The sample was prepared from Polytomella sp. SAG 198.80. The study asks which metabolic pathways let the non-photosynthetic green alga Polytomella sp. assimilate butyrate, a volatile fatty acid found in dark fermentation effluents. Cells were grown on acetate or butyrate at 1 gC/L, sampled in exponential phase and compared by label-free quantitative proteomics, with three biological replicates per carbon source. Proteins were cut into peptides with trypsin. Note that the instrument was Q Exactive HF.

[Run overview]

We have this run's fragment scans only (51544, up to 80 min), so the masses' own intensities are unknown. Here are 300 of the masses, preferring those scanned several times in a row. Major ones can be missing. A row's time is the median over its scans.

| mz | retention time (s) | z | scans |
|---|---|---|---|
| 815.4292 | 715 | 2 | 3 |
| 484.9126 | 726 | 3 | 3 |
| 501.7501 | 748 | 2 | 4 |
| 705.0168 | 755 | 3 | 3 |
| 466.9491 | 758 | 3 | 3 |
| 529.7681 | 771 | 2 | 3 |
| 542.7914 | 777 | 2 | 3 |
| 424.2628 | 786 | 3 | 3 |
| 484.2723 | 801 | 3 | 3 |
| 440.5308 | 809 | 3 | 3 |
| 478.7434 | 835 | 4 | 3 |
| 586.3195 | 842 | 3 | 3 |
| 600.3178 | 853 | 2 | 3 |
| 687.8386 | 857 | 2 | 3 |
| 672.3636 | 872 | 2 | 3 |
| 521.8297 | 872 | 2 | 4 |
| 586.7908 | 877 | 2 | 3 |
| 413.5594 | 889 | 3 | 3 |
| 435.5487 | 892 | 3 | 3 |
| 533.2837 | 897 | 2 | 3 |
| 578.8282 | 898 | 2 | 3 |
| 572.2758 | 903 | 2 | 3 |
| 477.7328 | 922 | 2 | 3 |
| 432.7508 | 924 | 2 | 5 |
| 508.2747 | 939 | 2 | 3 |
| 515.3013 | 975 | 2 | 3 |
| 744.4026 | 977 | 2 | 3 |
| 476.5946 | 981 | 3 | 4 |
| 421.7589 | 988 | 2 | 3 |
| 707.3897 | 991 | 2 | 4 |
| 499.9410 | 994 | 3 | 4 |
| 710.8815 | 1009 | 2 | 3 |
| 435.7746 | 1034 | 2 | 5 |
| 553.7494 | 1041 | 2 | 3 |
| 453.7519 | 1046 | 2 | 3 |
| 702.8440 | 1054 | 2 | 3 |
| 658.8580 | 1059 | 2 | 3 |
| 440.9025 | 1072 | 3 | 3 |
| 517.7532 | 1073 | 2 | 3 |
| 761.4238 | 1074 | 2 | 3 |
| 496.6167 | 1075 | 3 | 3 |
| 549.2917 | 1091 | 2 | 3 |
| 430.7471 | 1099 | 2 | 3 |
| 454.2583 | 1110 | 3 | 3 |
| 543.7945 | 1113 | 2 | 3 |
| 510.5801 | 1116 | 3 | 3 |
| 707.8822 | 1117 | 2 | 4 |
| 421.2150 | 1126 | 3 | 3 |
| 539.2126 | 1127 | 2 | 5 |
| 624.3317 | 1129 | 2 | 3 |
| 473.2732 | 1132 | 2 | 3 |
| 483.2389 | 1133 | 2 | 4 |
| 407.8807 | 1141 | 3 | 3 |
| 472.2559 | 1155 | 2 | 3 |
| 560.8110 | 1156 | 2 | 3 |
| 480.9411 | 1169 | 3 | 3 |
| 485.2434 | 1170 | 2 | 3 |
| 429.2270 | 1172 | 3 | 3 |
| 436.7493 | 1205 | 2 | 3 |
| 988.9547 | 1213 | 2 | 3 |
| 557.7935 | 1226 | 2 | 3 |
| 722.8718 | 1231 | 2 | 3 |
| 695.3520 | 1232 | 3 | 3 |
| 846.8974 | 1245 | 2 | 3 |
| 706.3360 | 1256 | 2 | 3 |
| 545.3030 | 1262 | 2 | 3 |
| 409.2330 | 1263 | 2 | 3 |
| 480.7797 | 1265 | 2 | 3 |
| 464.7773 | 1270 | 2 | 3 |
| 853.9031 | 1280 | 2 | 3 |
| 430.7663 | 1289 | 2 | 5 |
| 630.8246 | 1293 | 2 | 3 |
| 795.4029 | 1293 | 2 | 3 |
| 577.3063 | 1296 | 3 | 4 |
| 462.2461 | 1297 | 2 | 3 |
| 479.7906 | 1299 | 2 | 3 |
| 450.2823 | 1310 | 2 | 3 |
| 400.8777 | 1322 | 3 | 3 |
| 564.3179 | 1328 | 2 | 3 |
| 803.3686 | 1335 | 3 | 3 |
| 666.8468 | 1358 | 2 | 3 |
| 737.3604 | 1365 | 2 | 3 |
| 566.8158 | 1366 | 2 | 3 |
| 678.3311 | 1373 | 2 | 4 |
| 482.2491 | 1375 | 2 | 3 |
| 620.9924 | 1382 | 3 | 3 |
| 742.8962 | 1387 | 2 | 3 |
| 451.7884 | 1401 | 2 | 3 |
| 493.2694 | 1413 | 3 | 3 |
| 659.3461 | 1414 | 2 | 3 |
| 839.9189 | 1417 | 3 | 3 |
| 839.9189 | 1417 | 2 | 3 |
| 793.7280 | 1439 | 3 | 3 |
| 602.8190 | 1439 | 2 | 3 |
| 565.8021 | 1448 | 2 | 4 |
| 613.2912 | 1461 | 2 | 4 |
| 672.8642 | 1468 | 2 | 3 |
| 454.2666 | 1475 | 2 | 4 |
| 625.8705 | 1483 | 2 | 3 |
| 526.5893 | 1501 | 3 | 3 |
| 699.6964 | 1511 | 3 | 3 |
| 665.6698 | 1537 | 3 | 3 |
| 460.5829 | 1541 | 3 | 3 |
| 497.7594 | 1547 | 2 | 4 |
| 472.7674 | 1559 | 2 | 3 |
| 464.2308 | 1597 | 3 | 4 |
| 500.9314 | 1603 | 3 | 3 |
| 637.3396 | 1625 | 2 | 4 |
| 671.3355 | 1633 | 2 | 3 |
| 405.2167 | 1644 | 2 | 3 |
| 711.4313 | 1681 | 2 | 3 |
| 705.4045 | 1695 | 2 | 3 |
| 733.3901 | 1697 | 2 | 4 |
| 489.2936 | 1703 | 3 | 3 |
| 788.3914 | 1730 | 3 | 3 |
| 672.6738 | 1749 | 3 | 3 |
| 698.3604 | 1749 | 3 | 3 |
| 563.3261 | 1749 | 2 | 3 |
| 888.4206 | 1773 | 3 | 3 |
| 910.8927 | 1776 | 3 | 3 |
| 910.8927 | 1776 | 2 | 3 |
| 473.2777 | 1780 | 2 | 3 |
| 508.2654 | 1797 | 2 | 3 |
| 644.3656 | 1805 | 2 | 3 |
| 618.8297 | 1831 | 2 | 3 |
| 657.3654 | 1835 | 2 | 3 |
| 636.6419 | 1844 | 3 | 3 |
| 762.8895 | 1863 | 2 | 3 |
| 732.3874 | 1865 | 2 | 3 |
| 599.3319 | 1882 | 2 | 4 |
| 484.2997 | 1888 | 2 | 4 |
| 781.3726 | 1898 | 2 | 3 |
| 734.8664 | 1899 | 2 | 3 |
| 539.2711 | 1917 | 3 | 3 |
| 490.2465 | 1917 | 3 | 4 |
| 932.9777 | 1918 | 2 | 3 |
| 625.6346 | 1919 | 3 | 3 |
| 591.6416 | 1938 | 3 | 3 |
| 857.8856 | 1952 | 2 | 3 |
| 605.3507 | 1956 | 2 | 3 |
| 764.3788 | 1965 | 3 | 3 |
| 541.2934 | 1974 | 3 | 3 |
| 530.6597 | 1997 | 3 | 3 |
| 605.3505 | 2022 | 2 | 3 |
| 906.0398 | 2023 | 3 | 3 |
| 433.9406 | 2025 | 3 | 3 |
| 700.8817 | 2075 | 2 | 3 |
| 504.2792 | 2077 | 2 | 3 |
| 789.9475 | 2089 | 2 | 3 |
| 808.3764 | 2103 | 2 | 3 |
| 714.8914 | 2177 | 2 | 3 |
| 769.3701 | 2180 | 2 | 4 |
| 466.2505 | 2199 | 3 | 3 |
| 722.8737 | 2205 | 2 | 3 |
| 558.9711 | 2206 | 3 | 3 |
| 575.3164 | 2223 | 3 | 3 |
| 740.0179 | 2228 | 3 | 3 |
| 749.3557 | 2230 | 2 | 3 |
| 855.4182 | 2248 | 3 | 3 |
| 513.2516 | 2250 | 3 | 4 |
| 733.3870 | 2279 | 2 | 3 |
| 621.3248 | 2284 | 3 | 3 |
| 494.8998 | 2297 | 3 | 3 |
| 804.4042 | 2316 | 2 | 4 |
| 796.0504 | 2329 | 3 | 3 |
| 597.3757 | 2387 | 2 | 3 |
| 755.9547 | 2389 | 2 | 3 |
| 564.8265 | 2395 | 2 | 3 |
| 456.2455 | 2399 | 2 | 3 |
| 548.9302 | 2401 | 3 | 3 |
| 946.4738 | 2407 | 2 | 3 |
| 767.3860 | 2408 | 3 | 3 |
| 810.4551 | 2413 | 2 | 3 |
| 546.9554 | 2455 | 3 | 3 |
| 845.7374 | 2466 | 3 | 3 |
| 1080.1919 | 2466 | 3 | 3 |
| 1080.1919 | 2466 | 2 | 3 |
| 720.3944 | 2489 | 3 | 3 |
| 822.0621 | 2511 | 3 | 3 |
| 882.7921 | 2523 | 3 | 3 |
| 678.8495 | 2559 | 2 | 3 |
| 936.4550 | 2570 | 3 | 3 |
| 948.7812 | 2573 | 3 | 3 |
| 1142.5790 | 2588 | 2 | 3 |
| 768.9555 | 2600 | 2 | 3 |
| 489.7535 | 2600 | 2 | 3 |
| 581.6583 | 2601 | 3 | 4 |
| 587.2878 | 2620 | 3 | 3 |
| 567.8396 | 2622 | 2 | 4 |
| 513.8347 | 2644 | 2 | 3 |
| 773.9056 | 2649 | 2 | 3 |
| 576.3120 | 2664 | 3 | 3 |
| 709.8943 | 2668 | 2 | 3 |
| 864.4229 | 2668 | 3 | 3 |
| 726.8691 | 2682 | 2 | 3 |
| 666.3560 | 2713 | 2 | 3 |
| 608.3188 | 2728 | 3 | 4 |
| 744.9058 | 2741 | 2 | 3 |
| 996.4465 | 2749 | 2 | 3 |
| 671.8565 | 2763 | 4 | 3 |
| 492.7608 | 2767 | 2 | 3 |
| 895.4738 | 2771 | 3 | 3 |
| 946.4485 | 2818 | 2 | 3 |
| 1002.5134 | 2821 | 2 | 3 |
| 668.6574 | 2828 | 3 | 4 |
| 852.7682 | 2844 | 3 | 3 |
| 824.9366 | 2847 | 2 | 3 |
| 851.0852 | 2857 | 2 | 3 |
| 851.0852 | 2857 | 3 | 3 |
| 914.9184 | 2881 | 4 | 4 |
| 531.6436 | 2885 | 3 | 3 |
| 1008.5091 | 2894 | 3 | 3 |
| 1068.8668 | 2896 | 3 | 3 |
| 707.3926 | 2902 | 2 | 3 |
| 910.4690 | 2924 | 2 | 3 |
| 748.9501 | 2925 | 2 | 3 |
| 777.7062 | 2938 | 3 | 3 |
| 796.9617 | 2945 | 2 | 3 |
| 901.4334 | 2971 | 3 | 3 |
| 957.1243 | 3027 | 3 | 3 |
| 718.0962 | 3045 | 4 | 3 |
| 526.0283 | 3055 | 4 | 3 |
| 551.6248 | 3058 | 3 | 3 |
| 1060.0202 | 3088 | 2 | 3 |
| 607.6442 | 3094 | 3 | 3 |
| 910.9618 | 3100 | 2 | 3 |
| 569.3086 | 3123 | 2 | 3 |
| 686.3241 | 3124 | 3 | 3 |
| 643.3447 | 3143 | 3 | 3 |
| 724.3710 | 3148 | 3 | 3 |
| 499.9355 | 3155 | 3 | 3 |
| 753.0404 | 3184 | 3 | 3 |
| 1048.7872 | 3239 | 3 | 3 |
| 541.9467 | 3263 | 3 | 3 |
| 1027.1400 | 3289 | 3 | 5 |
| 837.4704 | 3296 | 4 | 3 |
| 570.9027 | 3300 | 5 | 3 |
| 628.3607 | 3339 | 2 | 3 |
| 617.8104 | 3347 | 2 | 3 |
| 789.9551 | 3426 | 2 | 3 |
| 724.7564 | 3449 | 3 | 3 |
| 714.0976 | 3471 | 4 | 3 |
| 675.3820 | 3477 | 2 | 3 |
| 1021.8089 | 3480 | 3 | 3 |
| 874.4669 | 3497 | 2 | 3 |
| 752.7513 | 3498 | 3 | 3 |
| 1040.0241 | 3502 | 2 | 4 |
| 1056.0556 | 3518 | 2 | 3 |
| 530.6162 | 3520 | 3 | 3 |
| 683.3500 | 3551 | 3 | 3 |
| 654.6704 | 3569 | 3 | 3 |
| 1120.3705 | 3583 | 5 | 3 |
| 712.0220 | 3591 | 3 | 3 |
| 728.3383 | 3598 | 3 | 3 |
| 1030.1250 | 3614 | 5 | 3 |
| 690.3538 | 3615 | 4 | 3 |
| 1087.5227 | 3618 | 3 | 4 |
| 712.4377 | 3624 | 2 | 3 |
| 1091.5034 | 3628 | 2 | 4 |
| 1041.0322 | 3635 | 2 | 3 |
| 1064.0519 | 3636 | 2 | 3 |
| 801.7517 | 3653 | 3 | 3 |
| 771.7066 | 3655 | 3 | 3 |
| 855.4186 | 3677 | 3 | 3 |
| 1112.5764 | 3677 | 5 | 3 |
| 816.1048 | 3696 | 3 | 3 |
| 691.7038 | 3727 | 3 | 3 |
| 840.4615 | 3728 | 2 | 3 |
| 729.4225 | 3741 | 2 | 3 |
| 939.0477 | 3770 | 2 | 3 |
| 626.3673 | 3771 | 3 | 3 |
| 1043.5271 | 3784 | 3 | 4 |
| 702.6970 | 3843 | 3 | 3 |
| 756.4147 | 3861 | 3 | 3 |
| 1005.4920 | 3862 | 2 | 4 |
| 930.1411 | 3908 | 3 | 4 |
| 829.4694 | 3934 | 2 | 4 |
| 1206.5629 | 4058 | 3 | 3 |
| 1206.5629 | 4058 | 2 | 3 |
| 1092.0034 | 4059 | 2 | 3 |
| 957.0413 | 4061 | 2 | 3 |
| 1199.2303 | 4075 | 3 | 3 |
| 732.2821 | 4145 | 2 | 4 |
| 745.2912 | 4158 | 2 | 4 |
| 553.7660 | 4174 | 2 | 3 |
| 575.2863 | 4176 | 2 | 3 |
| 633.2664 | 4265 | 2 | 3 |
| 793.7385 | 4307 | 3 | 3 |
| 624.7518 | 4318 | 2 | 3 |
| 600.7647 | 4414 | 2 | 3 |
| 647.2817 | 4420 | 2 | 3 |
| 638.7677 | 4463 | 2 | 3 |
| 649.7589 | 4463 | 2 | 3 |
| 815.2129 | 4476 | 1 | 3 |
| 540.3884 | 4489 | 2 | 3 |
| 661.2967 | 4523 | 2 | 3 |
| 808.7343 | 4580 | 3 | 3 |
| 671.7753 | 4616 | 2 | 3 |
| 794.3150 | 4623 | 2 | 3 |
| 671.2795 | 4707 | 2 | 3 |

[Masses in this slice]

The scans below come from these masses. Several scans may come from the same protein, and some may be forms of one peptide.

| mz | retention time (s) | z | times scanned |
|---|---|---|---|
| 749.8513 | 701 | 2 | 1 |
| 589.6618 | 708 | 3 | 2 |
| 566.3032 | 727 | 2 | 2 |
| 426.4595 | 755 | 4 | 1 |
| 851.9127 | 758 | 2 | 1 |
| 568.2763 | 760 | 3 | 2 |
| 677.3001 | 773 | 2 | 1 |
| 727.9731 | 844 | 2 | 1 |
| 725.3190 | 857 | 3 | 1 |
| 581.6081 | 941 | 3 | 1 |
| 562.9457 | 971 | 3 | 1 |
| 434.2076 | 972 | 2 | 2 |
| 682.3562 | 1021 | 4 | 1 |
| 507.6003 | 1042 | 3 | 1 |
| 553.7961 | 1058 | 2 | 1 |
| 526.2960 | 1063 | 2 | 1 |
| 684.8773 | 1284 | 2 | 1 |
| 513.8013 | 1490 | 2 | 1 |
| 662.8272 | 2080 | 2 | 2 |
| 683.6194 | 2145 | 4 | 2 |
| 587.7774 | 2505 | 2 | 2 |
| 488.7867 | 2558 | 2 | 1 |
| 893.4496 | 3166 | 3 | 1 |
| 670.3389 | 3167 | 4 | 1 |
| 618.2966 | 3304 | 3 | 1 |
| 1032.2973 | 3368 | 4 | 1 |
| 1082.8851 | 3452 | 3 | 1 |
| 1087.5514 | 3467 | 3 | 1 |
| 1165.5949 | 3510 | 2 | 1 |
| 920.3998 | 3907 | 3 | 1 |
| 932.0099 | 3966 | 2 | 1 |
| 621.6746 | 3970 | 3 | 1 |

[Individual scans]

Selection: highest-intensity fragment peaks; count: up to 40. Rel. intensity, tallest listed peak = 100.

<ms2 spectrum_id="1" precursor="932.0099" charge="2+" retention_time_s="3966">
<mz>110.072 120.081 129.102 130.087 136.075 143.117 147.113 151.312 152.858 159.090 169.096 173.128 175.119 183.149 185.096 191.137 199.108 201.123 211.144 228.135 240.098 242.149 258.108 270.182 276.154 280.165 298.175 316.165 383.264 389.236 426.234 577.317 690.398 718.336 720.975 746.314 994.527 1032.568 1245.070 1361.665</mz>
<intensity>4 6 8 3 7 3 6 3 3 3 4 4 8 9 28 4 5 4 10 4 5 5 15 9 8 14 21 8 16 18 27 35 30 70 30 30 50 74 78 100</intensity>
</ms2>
First choice: LPSIQEYVSGVISTLEK
Chance of being right: 90%
What each peak is: 147.113 is y1; 276.154 is y2; 389.236 is y3; 577.317 is y5; 690.398 is y6; 211.144 is b2; 298.175 is b3; 129.102 is y1-H2O; 130.087 is y1-NH3; 280.165 is b3-H2O; 183.149 is a2; 270.182 is a3; 426.234 is int PSIQ; 718.336 is int PSIQEY; 136.075 is immonium Y

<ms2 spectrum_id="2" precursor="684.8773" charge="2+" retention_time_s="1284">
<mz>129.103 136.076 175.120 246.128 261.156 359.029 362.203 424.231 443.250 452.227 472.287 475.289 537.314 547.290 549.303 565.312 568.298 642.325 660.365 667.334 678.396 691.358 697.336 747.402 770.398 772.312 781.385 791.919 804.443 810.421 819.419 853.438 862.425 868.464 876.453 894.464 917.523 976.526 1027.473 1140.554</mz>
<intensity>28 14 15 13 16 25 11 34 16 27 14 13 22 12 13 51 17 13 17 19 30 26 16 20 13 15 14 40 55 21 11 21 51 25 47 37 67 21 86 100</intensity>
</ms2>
First choice: LSNHLISEITNK
Chance of being right: 99%
What each peak is: 261.156 is y2; 362.203 is y3; 475.289 is y4; 691.358 is y6; 804.443 is y7; 917.523 is y8; 452.227 is b4; 565.312 is b5; 678.396 is b6; 894.464 is b8; 129.103 is y1-H2O; 547.290 is b5-H2O; 747.402 is b7-H2O; 876.453 is b8-H2O; 424.231 is a4; 537.314 is a5; 443.250 is int LISE

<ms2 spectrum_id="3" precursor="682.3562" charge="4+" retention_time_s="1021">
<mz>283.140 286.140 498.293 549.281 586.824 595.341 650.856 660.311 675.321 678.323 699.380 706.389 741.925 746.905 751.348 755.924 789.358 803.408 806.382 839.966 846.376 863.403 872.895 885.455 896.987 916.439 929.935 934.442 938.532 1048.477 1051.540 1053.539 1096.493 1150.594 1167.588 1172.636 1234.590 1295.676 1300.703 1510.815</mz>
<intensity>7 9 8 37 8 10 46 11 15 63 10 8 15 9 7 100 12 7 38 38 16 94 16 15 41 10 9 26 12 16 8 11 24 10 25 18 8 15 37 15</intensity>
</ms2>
First choice: VGEVLKPNTPHQPLPANAGQEC[+71.0371]LSR
Chance of being right: 70%
What each peak is: 549.281 is y4; 678.323 is y5; 806.382 is y6; 863.403 is y7; 934.442 is y8; 1048.477 is y9; 286.140 is b3; 498.293 is b5; 938.532 is b9; 1172.636 is b11; 586.824 is b11(2+); 1300.703 is b12; 650.856 is b12(2+); 699.380 is b13(2+); 755.924 is b14(2+); 839.966 is b16(2+); 896.987 is b17(2+); 660.311 is y5-H2O; 789.358 is y6-NH3; 846.376 is y7-NH3; 916.439 is y8-H2O; 1167.588 is b22-H2O(2+); 283.140 is int PAN; 675.321 is int PNTPHQ

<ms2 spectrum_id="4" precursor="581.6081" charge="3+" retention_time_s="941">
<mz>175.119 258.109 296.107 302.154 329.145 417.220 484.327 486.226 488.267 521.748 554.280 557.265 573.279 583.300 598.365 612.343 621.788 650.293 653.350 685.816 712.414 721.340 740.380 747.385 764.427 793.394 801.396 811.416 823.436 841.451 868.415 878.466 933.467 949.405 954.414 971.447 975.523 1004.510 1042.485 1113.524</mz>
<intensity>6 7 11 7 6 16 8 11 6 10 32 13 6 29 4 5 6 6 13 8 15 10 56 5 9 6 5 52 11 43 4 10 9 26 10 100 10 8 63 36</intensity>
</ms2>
First choice: GLMAAGEAAC[+57.0215]ASVHGANR
Chance of being right: 99%
What each peak is: 175.119 is y1; 417.220 is y4; 554.280 is y5; 653.350 is y6; 740.380 is y7; 811.416 is y8; 971.447 is y9; 486.226 is y9(2+); 1042.485 is y10; 521.748 is y10(2+); 1113.524 is y11; 557.265 is y11(2+); 621.788 is y12(2+); 650.293 is y13(2+); 685.816 is y14(2+); 721.340 is y15(2+); 302.154 is b3; 954.414 is y9-NH3; 258.109 is int AGE; 329.145 is int AAGE

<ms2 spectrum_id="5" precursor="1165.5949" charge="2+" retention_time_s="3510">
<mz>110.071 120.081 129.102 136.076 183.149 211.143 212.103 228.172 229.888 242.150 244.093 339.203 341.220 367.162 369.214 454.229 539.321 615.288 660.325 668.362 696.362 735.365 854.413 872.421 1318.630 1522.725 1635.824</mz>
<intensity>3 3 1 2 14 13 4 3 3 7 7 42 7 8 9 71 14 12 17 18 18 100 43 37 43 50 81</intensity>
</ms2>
First choice: AGIPLQDLEFVQFHPTGIYGAG
Chance of being right: 90%
What each peak is: 367.162 is y4; 735.365 is y8; 872.421 is y9; 1522.725 is y14; 1635.824 is y15; 242.150 is b3; 339.203 is b4; 854.413 is y9-H2O; 183.149 is int IP-CO; 211.143 is int IP; 244.093 is int QD; 369.214 is int PTGI; 454.229 is int PLQD; 110.071 is immonium H; 120.081 is immonium F; 136.076 is immonium Y

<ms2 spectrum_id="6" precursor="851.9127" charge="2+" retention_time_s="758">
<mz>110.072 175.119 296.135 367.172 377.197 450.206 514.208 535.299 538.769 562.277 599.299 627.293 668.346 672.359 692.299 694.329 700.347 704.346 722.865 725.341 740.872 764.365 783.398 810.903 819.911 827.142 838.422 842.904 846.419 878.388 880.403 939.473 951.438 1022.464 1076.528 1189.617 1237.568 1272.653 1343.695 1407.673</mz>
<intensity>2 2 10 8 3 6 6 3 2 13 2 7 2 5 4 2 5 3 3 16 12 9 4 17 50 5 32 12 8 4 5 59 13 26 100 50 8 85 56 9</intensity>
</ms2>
First choice: TGHAM[+15.9949]LHTLYGQAMR
Chance of being right: 99%
What each peak is: 175.119 is y1; 377.197 is y3; 562.277 is y5; 725.341 is y6; 838.422 is y7; 939.473 is y8; 1076.528 is y9; 538.769 is y9(2+); 1189.617 is y10; 704.346 is y12(2+); 296.135 is b3; 367.172 is b4; 514.208 is b5; 627.293 is b6; 1272.653 is y11-CH4SO; 1343.695 is y12-CH4SO; 450.206 is b5-CH4SO; 700.347 is b7-CH4SO; 599.299 is a6; 819.911 is prec-CH4SO(2+); 842.904 is prec-H2O(2+); 110.072 is immonium H

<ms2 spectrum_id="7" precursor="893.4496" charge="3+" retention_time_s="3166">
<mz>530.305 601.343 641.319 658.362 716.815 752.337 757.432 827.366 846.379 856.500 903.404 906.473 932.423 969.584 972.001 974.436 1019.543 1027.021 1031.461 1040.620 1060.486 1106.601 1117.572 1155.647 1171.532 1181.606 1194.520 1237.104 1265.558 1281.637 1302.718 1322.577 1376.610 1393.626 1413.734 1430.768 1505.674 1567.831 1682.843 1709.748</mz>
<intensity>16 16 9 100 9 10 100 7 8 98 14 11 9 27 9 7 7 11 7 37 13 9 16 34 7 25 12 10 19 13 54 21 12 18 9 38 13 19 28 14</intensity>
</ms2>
First choice: STQGAYQFIDHQFDAIVVGAGGAGLR
Chance of being right: 99%
What each peak is: 530.305 is y6; 601.343 is y7; 658.362 is y8; 757.432 is y9; 856.500 is y10; 969.584 is y11; 1040.620 is y12; 1155.647 is y13; 1302.718 is y14; 1430.768 is y15; 1567.831 is y16; 1682.843 is y17; 972.001 is y19(2+); 1117.572 is y21(2+); 1181.606 is y23(2+); 1376.610 is b12; 1709.748 is b15; 1413.734 is y15-NH3; 1027.021 is y20-H2O(2+); 1237.104 is y24-NH3(2+); 1505.674 is b13-H2O; 846.379 is b15-H2O(2+); 903.404 is b16-NH3(2+)

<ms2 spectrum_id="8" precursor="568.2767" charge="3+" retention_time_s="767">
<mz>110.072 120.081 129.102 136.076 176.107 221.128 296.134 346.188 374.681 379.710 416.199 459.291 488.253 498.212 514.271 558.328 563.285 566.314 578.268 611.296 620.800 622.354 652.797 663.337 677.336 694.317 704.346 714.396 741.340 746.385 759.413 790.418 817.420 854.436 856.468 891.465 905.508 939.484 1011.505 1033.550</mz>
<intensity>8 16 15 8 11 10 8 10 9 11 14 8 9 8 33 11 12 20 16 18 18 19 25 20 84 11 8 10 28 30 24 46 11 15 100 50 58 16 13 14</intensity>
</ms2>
First choice: TGHAMLHTLYGQAM[+15.9949]R
Chance of being right: 90%
What each peak is: 578.268 is y5; 741.340 is y6; 704.346 is y12(2+); 296.134 is b3; 498.212 is b5; 611.296 is b6; 374.681 is b7(2+); 563.285 is b10(2+); 514.271 is y5-CH4SO; 677.336 is y6-CH4SO; 790.418 is y7-CH4SO; 891.465 is y8-CH4SO; 416.199 is b8-H2O(2+); 110.072 is immonium H; 136.076 is immonium Y

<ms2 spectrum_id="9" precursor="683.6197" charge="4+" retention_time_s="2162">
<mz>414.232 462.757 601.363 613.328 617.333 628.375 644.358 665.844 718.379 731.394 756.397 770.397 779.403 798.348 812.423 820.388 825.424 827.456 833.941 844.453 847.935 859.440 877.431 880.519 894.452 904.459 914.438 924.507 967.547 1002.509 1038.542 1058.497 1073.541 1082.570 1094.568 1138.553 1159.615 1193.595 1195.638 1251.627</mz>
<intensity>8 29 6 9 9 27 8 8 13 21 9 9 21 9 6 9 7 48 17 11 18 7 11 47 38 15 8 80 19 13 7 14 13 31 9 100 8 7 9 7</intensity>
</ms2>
First choice: GVGPEKDHIFLHLNHLPPELLAER
Chance of being right: 90%
What each peak is: 601.363 is y5; 827.456 is y7; 414.232 is y7(2+); 924.507 is y8; 462.757 is y8(2+); 1082.570 is y18(2+); 820.388 is b8; 665.844 is b12(2+); 779.403 is b14(2+); 847.935 is b15(2+); 770.397 is b14-H2O(2+)

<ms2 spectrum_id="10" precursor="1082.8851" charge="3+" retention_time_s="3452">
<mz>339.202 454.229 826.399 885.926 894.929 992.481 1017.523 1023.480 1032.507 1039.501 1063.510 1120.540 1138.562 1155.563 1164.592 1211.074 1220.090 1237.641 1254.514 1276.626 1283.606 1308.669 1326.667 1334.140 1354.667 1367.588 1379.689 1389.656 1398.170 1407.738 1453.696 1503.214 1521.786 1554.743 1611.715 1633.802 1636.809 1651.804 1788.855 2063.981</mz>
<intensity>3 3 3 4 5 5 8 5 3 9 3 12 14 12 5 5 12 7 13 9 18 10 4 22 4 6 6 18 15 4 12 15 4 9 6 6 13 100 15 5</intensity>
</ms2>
Compared with scan 5, this peptide measures about 916.46 Da heavier. The peaks in common include scan 5's b4. Shifted by that mass: that scan's y4 to 1283.606 (y12 here), y8 to 1651.804 (y16 here), y9 to 1788.855 (y17 here).
First choice: AGIPLQDLEFVQFHPTGIYGAGC[+57.0215]LITEGSR
Chance of being right: 99%
What each peak is: 992.481 is y9; 1063.510 is y10; 1120.540 is y11; 1283.606 is y12; 1453.696 is y14; 1554.743 is y15; 1651.804 is y16; 826.399 is y16(2+); 1788.855 is y17; 894.929 is y17(2+); 2063.981 is y19; 1032.507 is y19(2+); 1155.563 is y21(2+); 1220.090 is y22(2+); 1276.626 is y23(2+); 1334.140 is y24(2+); 1398.170 is y25(2+); 1503.214 is y27(2+); 339.202 is b4; 1633.802 is y16-H2O; 885.926 is y17-H2O(2+); 1023.480 is y19-H2O(2+); 1211.074 is y22-H2O(2+); 1389.656 is y25-NH3(2+); 454.229 is int PLQD

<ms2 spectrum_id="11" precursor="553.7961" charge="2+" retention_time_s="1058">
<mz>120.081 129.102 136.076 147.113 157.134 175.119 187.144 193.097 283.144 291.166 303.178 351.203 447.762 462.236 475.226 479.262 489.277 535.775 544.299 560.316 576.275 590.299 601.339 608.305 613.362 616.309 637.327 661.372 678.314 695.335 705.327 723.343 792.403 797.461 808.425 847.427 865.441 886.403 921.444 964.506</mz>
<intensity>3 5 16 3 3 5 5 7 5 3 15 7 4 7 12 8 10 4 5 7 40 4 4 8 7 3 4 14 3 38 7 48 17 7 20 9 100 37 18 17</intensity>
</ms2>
First choice: AAVGLSEQGFK
Chance of being right: 99%
What each peak is: 147.113 is y1; 351.203 is y3; 479.262 is y4; 608.305 is y5; 695.335 is y6; 808.425 is y7; 865.441 is y8; 964.506 is y9; 129.102 is y1-H2O; 462.236 is y4-NH3; 590.299 is y5-H2O; 678.314 is y6-NH3; 847.427 is y8-H2O; 120.081 is immonium F
Further peaks fit a co-eluting peptide: GYYFTGDGAR (2+), giving 175.119 is y1; 303.178 is y3; 475.226 is y5; 576.275 is y6; 723.343 is y7; 886.403 is y8

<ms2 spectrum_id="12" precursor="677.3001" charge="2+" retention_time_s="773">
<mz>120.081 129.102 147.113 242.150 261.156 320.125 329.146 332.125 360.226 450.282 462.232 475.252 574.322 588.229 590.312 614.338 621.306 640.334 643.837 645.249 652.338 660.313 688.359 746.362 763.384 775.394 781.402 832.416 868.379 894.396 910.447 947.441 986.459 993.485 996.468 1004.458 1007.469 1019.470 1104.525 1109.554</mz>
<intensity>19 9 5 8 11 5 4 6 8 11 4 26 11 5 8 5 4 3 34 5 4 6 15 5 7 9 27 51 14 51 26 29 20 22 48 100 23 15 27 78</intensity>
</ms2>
First choice: DSFGDGSNVDVNK
Chance of being right: 99%
What each peak is: 147.113 is y1; 261.156 is y2; 360.226 is y3; 475.252 is y4; 574.322 is y5; 688.359 is y6; 775.394 is y7; 832.416 is y8; 947.441 is y9; 1004.458 is y10; 129.102 is y1-H2O; 986.459 is y10-H2O; 332.125 is b3-H2O; 320.125 is int FGD; 329.146 is int NVD; 120.081 is immonium F

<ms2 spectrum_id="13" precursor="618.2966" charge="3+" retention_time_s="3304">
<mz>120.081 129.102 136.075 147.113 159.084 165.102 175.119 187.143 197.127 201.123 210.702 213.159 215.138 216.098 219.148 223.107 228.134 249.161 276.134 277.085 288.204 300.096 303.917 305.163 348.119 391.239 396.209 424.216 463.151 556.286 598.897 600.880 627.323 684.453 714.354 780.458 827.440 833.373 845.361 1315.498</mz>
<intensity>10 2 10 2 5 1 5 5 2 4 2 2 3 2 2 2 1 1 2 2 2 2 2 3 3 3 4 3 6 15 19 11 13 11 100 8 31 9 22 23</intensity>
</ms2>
First choice: TLVDM[+15.9949]EASYLSASFFR
Chance of being right: 90%
What each peak is: 175.119 is y1; 556.286 is y4; 627.323 is y5; 714.354 is y6; 827.440 is y7; 215.138 is b2; 305.163 is y2-NH3; 197.127 is b2-H2O; 845.361 is b8-H2O; 187.143 is a2; 201.123 is int LS; 213.159 is int LV; 277.085 is int M[+15.9949]E; 348.119 is int M[+15.9949]EA; 463.151 is int DM[+15.9949]EA; 120.081 is immonium F; 136.075 is immonium Y

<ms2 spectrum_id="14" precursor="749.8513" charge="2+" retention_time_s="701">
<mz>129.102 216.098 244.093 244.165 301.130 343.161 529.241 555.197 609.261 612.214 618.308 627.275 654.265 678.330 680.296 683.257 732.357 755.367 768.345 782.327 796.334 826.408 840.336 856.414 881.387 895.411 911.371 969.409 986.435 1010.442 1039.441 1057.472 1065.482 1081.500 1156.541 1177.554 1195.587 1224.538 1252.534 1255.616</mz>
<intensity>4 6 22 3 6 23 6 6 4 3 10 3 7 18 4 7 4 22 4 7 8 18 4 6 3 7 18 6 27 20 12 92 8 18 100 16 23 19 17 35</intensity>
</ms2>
First choice: NEVVAC[+57.0215]AHDQLDK
Chance of being right: 99%
What each peak is: 618.308 is y5; 755.367 is y6; 826.408 is y7; 986.435 is y8; 1057.472 is y9; 529.241 is y9(2+); 1156.541 is y10; 1255.616 is y11; 244.093 is b2; 343.161 is b3; 881.387 is b8; 129.102 is y1-H2O; 969.409 is y8-NH3; 216.098 is a2

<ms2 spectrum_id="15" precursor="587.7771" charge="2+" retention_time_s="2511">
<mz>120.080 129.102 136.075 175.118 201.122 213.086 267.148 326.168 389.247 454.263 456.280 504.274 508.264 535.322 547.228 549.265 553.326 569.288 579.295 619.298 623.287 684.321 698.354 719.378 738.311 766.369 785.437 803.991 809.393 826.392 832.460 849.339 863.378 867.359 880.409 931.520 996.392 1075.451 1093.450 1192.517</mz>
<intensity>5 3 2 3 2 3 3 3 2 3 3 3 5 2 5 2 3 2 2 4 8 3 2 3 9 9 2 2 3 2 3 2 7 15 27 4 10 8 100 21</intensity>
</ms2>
First choice: FFNFDDITR
Chance of being right: 99%
What each peak is: 175.118 is y1; 389.247 is y3; 504.274 is y4; 619.298 is y5; 766.369 is y6; 880.409 is y7; 863.378 is y7-NH3; 267.148 is a2; 120.080 is immonium F

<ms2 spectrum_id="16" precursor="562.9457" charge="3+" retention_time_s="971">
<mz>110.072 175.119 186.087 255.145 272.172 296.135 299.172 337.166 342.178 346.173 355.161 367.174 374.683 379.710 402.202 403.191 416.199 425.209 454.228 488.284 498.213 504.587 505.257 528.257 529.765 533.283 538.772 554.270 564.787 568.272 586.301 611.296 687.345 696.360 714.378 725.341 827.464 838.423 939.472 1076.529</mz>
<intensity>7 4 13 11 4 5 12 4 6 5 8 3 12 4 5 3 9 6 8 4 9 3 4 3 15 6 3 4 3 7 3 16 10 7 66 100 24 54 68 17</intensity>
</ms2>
Against scan 8, the neutral mass is about 15.99 Da lighter. The peaks in common include scan 8's b3, b5, b6 and b7(2+). Shifted by that mass, divided by the ion's charge: that scan's y6 to 725.341, y12(2+) to 696.360.
First choice: TGHAMLHTLYGQAMR
Chance of being right: 99%
What each peak is: 175.119 is y1; 505.257 is y4; 725.341 is y6; 838.423 is y7; 939.472 is y8; 1076.529 is y9; 538.772 is y9(2+); 696.360 is y12(2+); 296.135 is b3; 367.174 is b4; 498.213 is b5; 611.296 is b6; 374.683 is b7(2+); 425.209 is b8(2+); 529.765 is y9-H2O(2+); 586.301 is y10-H2O(2+); 687.345 is y12-H2O(2+); 416.199 is b8-H2O(2+); 554.270 is b10-H2O(2+); 110.072 is immonium H
Further peaks fit a co-eluting peptide: GQLLPEQVNK (2+), giving 186.087 is b2; 299.172 is b3; 488.284 is y4; 714.378 is y6; 827.464 is y7

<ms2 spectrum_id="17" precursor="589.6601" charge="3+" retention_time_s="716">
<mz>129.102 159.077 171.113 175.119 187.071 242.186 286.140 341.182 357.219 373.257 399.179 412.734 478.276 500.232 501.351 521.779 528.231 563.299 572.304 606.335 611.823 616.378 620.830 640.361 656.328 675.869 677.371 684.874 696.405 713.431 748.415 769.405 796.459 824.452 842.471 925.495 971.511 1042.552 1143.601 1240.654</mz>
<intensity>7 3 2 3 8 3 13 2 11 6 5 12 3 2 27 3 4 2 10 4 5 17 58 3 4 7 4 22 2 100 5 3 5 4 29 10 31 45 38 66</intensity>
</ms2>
First choice: GEVLKPTAEEPDKVVR
Chance of being right: 99%
What each peak is: 175.119 is y1; 373.257 is y3; 501.351 is y4; 616.378 is y5; 713.431 is y6; 357.219 is y6(2+); 842.471 is y7; 971.511 is y8; 1042.552 is y9; 521.779 is y9(2+); 1143.601 is y10; 572.304 is y10(2+); 1240.654 is y11; 620.830 is y11(2+); 684.874 is y12(2+); 187.071 is b2; 286.140 is b3; 796.459 is b8; 925.495 is b9; 696.405 is y6-NH3; 412.734 is y7-H2O(2+); 563.299 is y10-H2O(2+); 611.823 is y11-H2O(2+); 675.869 is y12-H2O(2+); 159.077 is a2; 242.186 is int LK; 341.182 is int PDK; 528.231 is int PTAEE

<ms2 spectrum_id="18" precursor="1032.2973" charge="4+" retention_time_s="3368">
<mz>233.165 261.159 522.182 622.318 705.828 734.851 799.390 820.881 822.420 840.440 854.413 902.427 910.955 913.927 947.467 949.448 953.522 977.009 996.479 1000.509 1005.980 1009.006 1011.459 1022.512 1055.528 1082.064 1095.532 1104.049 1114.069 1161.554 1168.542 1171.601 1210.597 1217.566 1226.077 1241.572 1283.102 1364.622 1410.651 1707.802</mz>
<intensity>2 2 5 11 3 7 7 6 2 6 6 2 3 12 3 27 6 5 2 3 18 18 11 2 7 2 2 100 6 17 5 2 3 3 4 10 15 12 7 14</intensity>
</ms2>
First choice: LPGISETAAIFAGVDVTKEPIPVLPTVHYNM[+15.9949]GGIPTNYK
Chance of being right: 60%
What each peak is: 622.318 is y5; 996.479 is y9; 1410.651 is y12; 705.828 is y12(2+); 1707.802 is y15; 854.413 is y15(2+); 910.955 is y16(2+); 1009.006 is y18(2+); 1114.069 is y20(2+); 840.440 is b9; 953.522 is b10; 902.427 is y16-NH3(2+); 977.009 is y18-CH4SO(2+); 1000.509 is y18-NH3(2+); 822.420 is b9-H2O

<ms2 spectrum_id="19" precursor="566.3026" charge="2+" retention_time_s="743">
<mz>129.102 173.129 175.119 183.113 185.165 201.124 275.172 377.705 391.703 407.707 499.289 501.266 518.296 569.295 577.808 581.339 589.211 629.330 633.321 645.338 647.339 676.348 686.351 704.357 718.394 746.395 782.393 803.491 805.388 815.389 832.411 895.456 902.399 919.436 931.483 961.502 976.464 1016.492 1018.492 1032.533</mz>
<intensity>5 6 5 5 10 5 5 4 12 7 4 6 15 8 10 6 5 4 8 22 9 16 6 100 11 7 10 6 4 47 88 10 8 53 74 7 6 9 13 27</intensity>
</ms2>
First choice: LVNESEELAK
Chance of being right: 90%
What each peak is: 676.348 is y6; 805.388 is y7; 919.436 is y8; 1018.492 is y9; 129.102 is y1-H2O; 201.124 is y2-NH3; 902.399 is y8-NH3; 185.165 is a2

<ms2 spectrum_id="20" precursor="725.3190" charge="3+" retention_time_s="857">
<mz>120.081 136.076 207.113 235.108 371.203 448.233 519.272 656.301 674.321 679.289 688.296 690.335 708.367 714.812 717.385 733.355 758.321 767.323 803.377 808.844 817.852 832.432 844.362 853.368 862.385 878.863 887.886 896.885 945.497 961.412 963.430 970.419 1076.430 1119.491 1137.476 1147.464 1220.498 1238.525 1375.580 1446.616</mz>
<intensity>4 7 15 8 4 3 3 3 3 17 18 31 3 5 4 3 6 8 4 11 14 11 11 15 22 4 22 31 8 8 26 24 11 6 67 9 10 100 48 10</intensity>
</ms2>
First choice: AYFSATSAHTC[+71.0371]TGDGNAMAAR
Chance of being right: 90%
What each peak is: 448.233 is y4; 519.272 is y5; 690.335 is y7; 862.385 is y9; 963.430 is y10; 1137.476 is y11; 1238.525 is y12; 1375.580 is y13; 688.296 is y13(2+); 1446.616 is y14; 767.323 is y15(2+); 817.852 is y16(2+); 853.368 is y17(2+); 896.885 is y18(2+); 970.419 is y19(2+); 235.108 is b2; 844.362 is y9-H2O; 679.289 is y13-H2O(2+); 714.812 is y14-H2O(2+); 758.321 is y15-H2O(2+); 808.844 is y16-H2O(2+); 887.886 is y18-H2O(2+); 961.412 is y19-H2O(2+); 207.113 is a2; 120.081 is immonium F; 136.076 is immonium Y

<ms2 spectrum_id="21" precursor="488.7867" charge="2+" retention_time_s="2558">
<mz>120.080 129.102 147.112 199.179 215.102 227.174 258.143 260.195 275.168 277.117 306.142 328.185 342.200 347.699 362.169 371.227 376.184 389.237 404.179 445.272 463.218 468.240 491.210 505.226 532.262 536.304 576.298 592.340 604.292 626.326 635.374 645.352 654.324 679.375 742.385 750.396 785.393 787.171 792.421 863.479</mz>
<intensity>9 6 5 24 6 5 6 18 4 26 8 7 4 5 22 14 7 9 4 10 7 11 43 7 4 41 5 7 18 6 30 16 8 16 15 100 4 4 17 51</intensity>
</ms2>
First choice: ILDVFEIK
Chance of being right: 99%
What each peak is: 147.112 is y1; 260.195 is y2; 389.237 is y3; 536.304 is y4; 635.374 is y5; 750.396 is y6; 863.479 is y7; 227.174 is b2; 342.200 is b3; 129.102 is y1-H2O; 371.227 is y3-H2O; 199.179 is a2; 215.102 is int DV; 277.117 is int FE; 328.185 is int LDV; 362.169 is int DVF; 376.184 is int VFE; 491.210 is int DVFE; 120.080 is immonium F

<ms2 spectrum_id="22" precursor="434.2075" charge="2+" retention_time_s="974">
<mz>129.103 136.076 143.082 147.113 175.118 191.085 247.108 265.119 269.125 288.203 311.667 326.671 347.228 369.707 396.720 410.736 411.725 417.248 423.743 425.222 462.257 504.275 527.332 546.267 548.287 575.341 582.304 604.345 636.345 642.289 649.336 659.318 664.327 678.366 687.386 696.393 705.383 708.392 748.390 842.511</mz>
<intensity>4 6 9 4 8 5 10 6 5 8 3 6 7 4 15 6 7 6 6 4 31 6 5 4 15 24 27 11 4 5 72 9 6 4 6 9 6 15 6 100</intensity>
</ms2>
First choice: SMTMEIR
Chance of being right: 99%
What each peak is: 175.118 is y1; 288.203 is y2; 417.248 is y3; 548.287 is y4; 649.336 is y5; 191.085 is a2

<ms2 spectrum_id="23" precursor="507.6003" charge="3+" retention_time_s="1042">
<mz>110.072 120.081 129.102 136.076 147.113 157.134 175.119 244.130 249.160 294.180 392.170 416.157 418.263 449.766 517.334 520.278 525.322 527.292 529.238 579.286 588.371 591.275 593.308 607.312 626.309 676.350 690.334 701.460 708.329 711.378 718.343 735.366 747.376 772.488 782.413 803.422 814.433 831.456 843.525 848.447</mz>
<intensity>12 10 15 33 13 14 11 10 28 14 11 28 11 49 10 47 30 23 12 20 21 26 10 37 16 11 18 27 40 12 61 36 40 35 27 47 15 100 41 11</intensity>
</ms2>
First choice: YDHLPLADAHLQK
Chance of being right: 99%
What each peak is: 147.113 is y1; 711.378 is y6; 782.413 is y7; 416.157 is b3; 529.238 is b4; 129.102 is y1-H2O; 110.072 is immonium H; 136.076 is immonium Y
Further peaks fit a co-eluting peptide: YLQSPEFK (2+), giving 294.180 is y2; 520.278 is y4; 607.312 is y5; 718.343 is b6; 735.366 is y6; 848.447 is y7

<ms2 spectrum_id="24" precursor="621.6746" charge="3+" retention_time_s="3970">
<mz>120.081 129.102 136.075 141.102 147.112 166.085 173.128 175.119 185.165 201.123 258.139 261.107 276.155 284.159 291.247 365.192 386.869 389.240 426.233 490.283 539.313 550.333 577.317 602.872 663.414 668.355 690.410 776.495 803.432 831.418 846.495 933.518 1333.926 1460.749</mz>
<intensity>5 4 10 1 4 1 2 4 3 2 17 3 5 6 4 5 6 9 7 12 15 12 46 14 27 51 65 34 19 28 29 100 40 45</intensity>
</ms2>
The same neutral mass as scan 1, in a different charge state and at about the same time. Shared peaks include that scan's y1, y2, y3, y5 and y6.
First choice: LPSIQEYVSGVISTLEK
Chance of being right: 98%
What each peak is: 147.112 is y1; 276.155 is y2; 389.240 is y3; 490.283 is y4; 577.317 is y5; 690.410 is y6; 846.495 is y8; 933.518 is y9; 539.313 is b5; 668.355 is b6; 831.418 is b7; 129.102 is y1-H2O; 803.432 is a7; 173.128 is int SI-CO; 201.123 is int SI; 426.233 is int PSIQ; 136.075 is immonium Y

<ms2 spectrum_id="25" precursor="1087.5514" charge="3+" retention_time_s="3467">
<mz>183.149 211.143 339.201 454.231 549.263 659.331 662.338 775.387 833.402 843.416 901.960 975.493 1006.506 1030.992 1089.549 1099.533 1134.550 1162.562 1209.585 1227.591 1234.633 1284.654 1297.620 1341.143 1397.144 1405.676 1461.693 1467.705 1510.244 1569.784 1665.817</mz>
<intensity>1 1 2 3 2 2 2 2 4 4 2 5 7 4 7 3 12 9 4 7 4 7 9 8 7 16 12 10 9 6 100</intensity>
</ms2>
First choice: AGIPLQDLEFVQFHPTGIYGAGC[+71.0371]LITEGSR
Chance of being right: 35%
What each peak is: 549.263 is y5; 662.338 is y6; 1006.506 is y9; 1134.550 is y11; 1297.620 is y12; 1467.705 is y14; 1665.817 is y16; 833.402 is y16(2+); 901.960 is y17(2+); 975.493 is y18(2+); 1162.562 is y21(2+); 1341.143 is y24(2+); 1461.693 is y26(2+); 1510.244 is y27(2+); 339.201 is b4; 1030.992 is y19-NH3(2+); 183.149 is int IP-CO; 211.143 is int IP; 454.231 is int PLQD

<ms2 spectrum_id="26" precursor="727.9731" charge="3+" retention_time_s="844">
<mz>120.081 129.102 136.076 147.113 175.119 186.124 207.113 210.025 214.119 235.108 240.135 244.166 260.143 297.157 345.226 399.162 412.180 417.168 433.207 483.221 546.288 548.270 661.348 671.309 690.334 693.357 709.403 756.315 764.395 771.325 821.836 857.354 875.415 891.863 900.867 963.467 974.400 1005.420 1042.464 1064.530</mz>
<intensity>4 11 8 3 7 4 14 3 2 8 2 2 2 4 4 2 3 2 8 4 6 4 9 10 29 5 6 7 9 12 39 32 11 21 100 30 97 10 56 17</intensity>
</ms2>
First choice: AYFSATSAHTC[+57.0215]TGDGNAMAAR, carrying a sodium ion in place of a proton (+21.982 Da) at an undetermined site
Chance of being right: 40%
What each peak is: 175.119 is y1; 260.143 is y5(2+); 690.334 is y7; 821.836 is y16(2+); 857.354 is y17(2+); 900.867 is y18(2+); 974.400 is y19(2+); 235.108 is b2; 891.863 is y18-H2O(2+); 207.113 is a2; 120.081 is immonium F; 136.076 is immonium Y

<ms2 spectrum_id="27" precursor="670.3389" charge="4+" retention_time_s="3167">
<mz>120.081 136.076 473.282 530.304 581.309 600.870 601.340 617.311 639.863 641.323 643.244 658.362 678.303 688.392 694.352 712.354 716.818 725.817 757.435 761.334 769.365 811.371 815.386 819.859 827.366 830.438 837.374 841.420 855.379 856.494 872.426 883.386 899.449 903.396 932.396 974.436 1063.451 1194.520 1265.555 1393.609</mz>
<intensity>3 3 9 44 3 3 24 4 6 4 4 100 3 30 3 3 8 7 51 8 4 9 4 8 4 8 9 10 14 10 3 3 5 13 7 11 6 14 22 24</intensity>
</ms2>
Same neutral mass as scan 7, in a different charge state and at about the same time. Shared peaks include scan 7's y6, y7, y8, y9 and y10.
First choice: STQGAYQFIDHQFDAIVVGAGGAGLR
Chance of being right: 90%
What each peak is: 473.282 is y5; 530.304 is y6; 601.340 is y7; 658.362 is y8; 757.435 is y9; 856.494 is y10; 883.386 is b8; 819.859 is b14(2+); 855.379 is b15(2+); 120.081 is immonium F; 136.076 is immonium Y

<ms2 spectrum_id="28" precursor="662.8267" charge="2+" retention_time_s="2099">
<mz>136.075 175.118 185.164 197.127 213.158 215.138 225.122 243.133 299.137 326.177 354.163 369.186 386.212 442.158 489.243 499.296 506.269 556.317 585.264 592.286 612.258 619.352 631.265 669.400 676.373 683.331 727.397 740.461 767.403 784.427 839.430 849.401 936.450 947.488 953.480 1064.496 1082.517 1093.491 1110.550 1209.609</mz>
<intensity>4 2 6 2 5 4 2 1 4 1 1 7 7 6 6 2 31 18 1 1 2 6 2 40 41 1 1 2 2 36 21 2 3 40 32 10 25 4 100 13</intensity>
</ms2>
First choice: ELENYGLPFSR
Chance of being right: 99%
What each peak is: 175.118 is y1; 506.269 is y4; 619.352 is y5; 676.373 is y6; 839.430 is y7; 953.480 is y8; 1082.517 is y9; 243.133 is b2; 489.243 is y4-NH3; 936.450 is y8-NH3; 225.122 is b2-H2O; 354.163 is b3-H2O; 631.265 is b5-H2O; 215.138 is a2; 136.075 is immonium Y

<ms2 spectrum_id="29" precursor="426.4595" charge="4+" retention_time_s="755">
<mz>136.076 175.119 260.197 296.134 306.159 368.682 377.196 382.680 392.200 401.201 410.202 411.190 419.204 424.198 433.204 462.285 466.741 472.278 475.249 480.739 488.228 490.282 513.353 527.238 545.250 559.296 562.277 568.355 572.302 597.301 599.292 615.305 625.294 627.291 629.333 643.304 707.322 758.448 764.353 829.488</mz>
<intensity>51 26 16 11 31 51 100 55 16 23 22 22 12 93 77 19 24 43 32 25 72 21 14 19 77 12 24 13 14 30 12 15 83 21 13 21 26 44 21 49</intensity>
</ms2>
Same neutral mass as scan 6, in a different charge state and at about the same time. The peaks in common include that scan's b3, b6, y1, y3 and y5.
First choice: TGHAM[+15.9949]LHTLYGQAMR
Chance of being right: 99%
What each peak is: 175.119 is y1; 306.159 is y2; 377.196 is y3; 562.277 is y5; 296.134 is b3; 627.291 is b6; 764.353 is b7; 382.680 is b7(2+); 433.204 is b8(2+); 488.228 is y4-NH3; 545.250 is y5-NH3; 424.198 is b8-H2O(2+); 480.739 is b9-H2O(2+); 599.292 is a6; 136.076 is immonium Y

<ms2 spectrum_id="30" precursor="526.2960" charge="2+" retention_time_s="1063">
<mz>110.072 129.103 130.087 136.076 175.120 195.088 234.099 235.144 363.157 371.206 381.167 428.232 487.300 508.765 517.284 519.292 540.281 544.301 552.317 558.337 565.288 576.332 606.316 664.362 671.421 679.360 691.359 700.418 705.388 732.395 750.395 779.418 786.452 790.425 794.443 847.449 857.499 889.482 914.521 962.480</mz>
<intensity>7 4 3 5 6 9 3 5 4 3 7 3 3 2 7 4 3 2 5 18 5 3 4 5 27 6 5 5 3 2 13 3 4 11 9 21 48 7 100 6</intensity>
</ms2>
First choice: HGWIAVVNR
Chance of being right: 99%
What each peak is: 175.120 is y1; 487.300 is y4; 558.337 is y5; 671.421 is y6; 857.499 is y7; 914.521 is y8; 195.088 is b2; 381.167 is b3; 565.288 is b5; 664.362 is b6; 371.206 is y3-NH3; 363.157 is b3-H2O; 517.284 is prec-H2O(2+); 428.232 is int GWIA; 110.072 is immonium H

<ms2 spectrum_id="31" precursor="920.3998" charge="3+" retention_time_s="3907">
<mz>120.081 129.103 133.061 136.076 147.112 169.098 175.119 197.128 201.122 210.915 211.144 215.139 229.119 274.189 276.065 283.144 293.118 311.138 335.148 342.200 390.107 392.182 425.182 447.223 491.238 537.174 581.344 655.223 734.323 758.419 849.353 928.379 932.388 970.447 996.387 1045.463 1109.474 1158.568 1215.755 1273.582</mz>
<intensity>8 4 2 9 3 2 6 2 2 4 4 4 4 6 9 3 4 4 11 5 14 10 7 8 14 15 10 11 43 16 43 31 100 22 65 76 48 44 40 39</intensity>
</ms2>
First choice: DC[+57.0215]NFYVEYFALDLIM[+15.9949]DNEGVC[+57.0215]R
Chance of being right: 90%
What each peak is: 175.119 is y1; 335.148 is y2; 491.238 is y4; 734.323 is y6; 849.353 is y7; 425.182 is y7(2+); 996.387 is y8; 1109.474 is y9; 276.065 is b2; 390.107 is b3; 537.174 is b4; 932.388 is y8-CH4SO; 1273.582 is y11-CH4SO; 342.200 is int LDL; 392.182 is int YVE; 447.223 is int FALD; 120.081 is immonium F; 136.076 is immonium Y

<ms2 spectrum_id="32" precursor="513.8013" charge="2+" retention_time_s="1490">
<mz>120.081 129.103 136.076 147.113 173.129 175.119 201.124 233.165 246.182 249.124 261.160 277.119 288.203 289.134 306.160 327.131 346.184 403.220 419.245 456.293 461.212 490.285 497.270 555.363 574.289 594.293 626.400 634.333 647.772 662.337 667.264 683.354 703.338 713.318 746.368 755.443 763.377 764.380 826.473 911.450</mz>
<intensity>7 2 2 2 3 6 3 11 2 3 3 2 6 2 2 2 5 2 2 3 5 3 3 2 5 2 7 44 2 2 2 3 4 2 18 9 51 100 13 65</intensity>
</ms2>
First choice: SLAEAVLAPR
Chance of being right: 90%
What each peak is: 175.119 is y1; 456.293 is y4; 555.363 is y5; 626.400 is y6; 826.473 is y8; 201.124 is b2; 173.129 is a2
Further peaks fit a co-eluting peptide: IFEGSALMR (2+), giving 261.160 is b2; 306.160 is y2; 419.245 is y3; 490.285 is y4; 634.333 is y6; 763.377 is y7

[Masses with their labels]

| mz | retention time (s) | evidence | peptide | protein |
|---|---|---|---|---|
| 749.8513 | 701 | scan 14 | NEVVAC[+57.0215]AHDQLDK | Uncharacterized protein (A0A7S0VAJ5) |
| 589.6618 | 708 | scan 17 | GEVLKPTAEEPDKVVR | Succinate dehydrogenase [ubiquinone] flavoprotein subunit, mitochondrial (A0A7S0UQ10) |
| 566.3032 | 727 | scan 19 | LVNESEELAK | Uncharacterized protein (A0A7S0VAJ5) |
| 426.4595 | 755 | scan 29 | TGHAM[+15.9949]LHTLYGQAMR | Succinate dehydrogenase [ubiquinone] flavoprotein subunit, mitochondrial (A0A7S0UQ10) |
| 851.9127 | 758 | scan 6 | TGHAM[+15.9949]LHTLYGQAMR | Succinate dehydrogenase [ubiquinone] flavoprotein subunit, mitochondrial (A0A7S0UQ10) |
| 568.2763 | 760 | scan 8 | TGHAMLHTLYGQAM[+15.9949]R | Succinate dehydrogenase [ubiquinone] flavoprotein subunit, mitochondrial (A0A7S0UQ10) |
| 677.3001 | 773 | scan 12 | DSFGDGSNVDVNK | protein-L-isoaspartate(D-aspartate) O-methyltransferase (A0A7S0YKS6) |
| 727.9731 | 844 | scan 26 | AYFSATSAHTC[+57.0215]TGDGNAMAAR + a sodium ion in place of a proton (+21.982 Da) (site open) (only a guess) | Succinate dehydrogenase [ubiquinone] flavoprotein subunit, mitochondrial (A0A7S0UQ10), if the peptide is right |
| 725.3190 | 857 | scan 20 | AYFSATSAHTC[+71.0371]TGDGNAMAAR | Succinate dehydrogenase [ubiquinone] flavoprotein subunit, mitochondrial (A0A7S0UQ10) |
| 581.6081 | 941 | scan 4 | GLMAAGEAAC[+57.0215]ASVHGANR | Succinate dehydrogenase [ubiquinone] flavoprotein subunit, mitochondrial (A0A7S0UQ10) |
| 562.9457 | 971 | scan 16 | TGHAMLHTLYGQAMR | Succinate dehydrogenase [ubiquinone] flavoprotein subunit, mitochondrial (A0A7S0UQ10) |
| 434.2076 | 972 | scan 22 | SMTMEIR | Succinate dehydrogenase [ubiquinone] flavoprotein subunit, mitochondrial (A0A7S0UQ10) |
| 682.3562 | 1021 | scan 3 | VGEVLKPNTPHQPLPANAGQEC[+71.0371]LSR (uncertain) | Succinate dehydrogenase [ubiquinone] flavoprotein subunit, mitochondrial (A0A7S0UQ10), if the peptide is right |
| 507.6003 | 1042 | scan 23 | YDHLPLADAHLQK | Uncharacterized protein (A0A7S0VAJ5) |
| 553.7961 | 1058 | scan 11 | AAVGLSEQGFK | Succinate dehydrogenase [ubiquinone] flavoprotein subunit, mitochondrial (A0A7S0UQ10) |
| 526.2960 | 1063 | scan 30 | HGWIAVVNR | Uncharacterized protein (A0A7S0VAJ5) |
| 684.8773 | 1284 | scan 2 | LSNHLISEITNK | Uncharacterized protein (A0A7S0VAJ5) |
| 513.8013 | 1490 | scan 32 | SLAEAVLAPR | protein-L-isoaspartate(D-aspartate) O-methyltransferase (A0A7S0YKS6) |
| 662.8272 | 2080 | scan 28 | ELENYGLPFSR | Succinate dehydrogenase [ubiquinone] flavoprotein subunit, mitochondrial (A0A7S0UQ10) |
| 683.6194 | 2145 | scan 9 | GVGPEKDHIFLHLNHLPPELLAER | Succinate dehydrogenase [ubiquinone] flavoprotein subunit, mitochondrial (A0A7S0UQ10) |
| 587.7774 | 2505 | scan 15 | FFNFDDITR | Uncharacterized protein (A0A7S0VAJ5) |
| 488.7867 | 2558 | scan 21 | ILDVFEIK | Uncharacterized protein (A0A7S0VAJ5) |
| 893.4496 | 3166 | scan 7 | STQGAYQFIDHQFDAIVVGAGGAGLR | Succinate dehydrogenase [ubiquinone] flavoprotein subunit, mitochondrial (A0A7S0UQ10) |
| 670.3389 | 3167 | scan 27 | STQGAYQFIDHQFDAIVVGAGGAGLR | Succinate dehydrogenase [ubiquinone] flavoprotein subunit, mitochondrial (A0A7S0UQ10) |
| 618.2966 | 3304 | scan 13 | TLVDM[+15.9949]EASYLSASFFR | Uncharacterized protein (A0A7S0VAJ5) |
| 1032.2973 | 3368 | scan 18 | LPGISETAAIFAGVDVTKEPIPVLPTVHYNM[+15.9949]GGIPTNYK (uncertain) | Succinate dehydrogenase [ubiquinone] flavoprotein subunit, mitochondrial (A0A7S0UQ10), if the peptide is right |
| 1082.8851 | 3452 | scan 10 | AGIPLQDLEFVQFHPTGIYGAGC[+57.0215]LITEGSR | Succinate dehydrogenase [ubiquinone] flavoprotein subunit, mitochondrial (A0A7S0UQ10) |
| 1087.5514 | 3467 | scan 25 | AGIPLQDLEFVQFHPTGIYGAGC[+71.0371]LITEGSR (only a guess) | Succinate dehydrogenase [ubiquinone] flavoprotein subunit, mitochondrial (A0A7S0UQ10), if the peptide is right |
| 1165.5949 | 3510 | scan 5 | AGIPLQDLEFVQFHPTGIYGAG | Succinate dehydrogenase [ubiquinone] flavoprotein subunit, mitochondrial (A0A7S0UQ10) |
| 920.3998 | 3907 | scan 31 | DC[+57.0215]NFYVEYFALDLIM[+15.9949]DNEGVC[+57.0215]R | Succinate dehydrogenase [ubiquinone] flavoprotein subunit, mitochondrial (A0A7S0UQ10) |
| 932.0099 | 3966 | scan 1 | LPSIQEYVSGVISTLEK | Uncharacterized protein (A0A7S0VAJ5) |
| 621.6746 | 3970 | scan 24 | LPSIQEYVSGVISTLEK | Uncharacterized protein (A0A7S0VAJ5) |

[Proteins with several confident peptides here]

- Scans 1, 2, 13, 14, 15, 19, 21, 23, 24 and 30: 9 peptides of Uncharacterized protein (PPAR00522_LOCUS17192, A0A7S0VAJ5, Polytomella parva). These scans cover residues 97-105, 236-244, 287-315, 360-367, 457-469, 480-495, 527-539 and 594-603 of its 631 residues.
- Scans 4, 5, 6, 7, 8, 9, 10, 11, 16, 17, 20, 22, 27, 28, 29 and 31: 12 peptides of Succinate dehydrogenase [ubiquinone] flavoprotein subunit, mitochondrial (PPAR00522_LOCUS1263, A0A7S0UQ10, Polytomella parva). These scans cover residues 24-60, 126-136, 170-184, 186-207, 237-287, 321-327, 331-354 and 394-427 of its 623 residues. Scans 3, 18, 25 and 26 may belong here too.
- Scans 12 and 32: 2 peptides of protein-L-isoaspartate(D-aspartate) O-methyltransferase (PPAR00522_LOCUS15315, A0A7S0YKS6, Polytomella parva). These scans cover residues 169-178 and 187-199 of its 302 residues.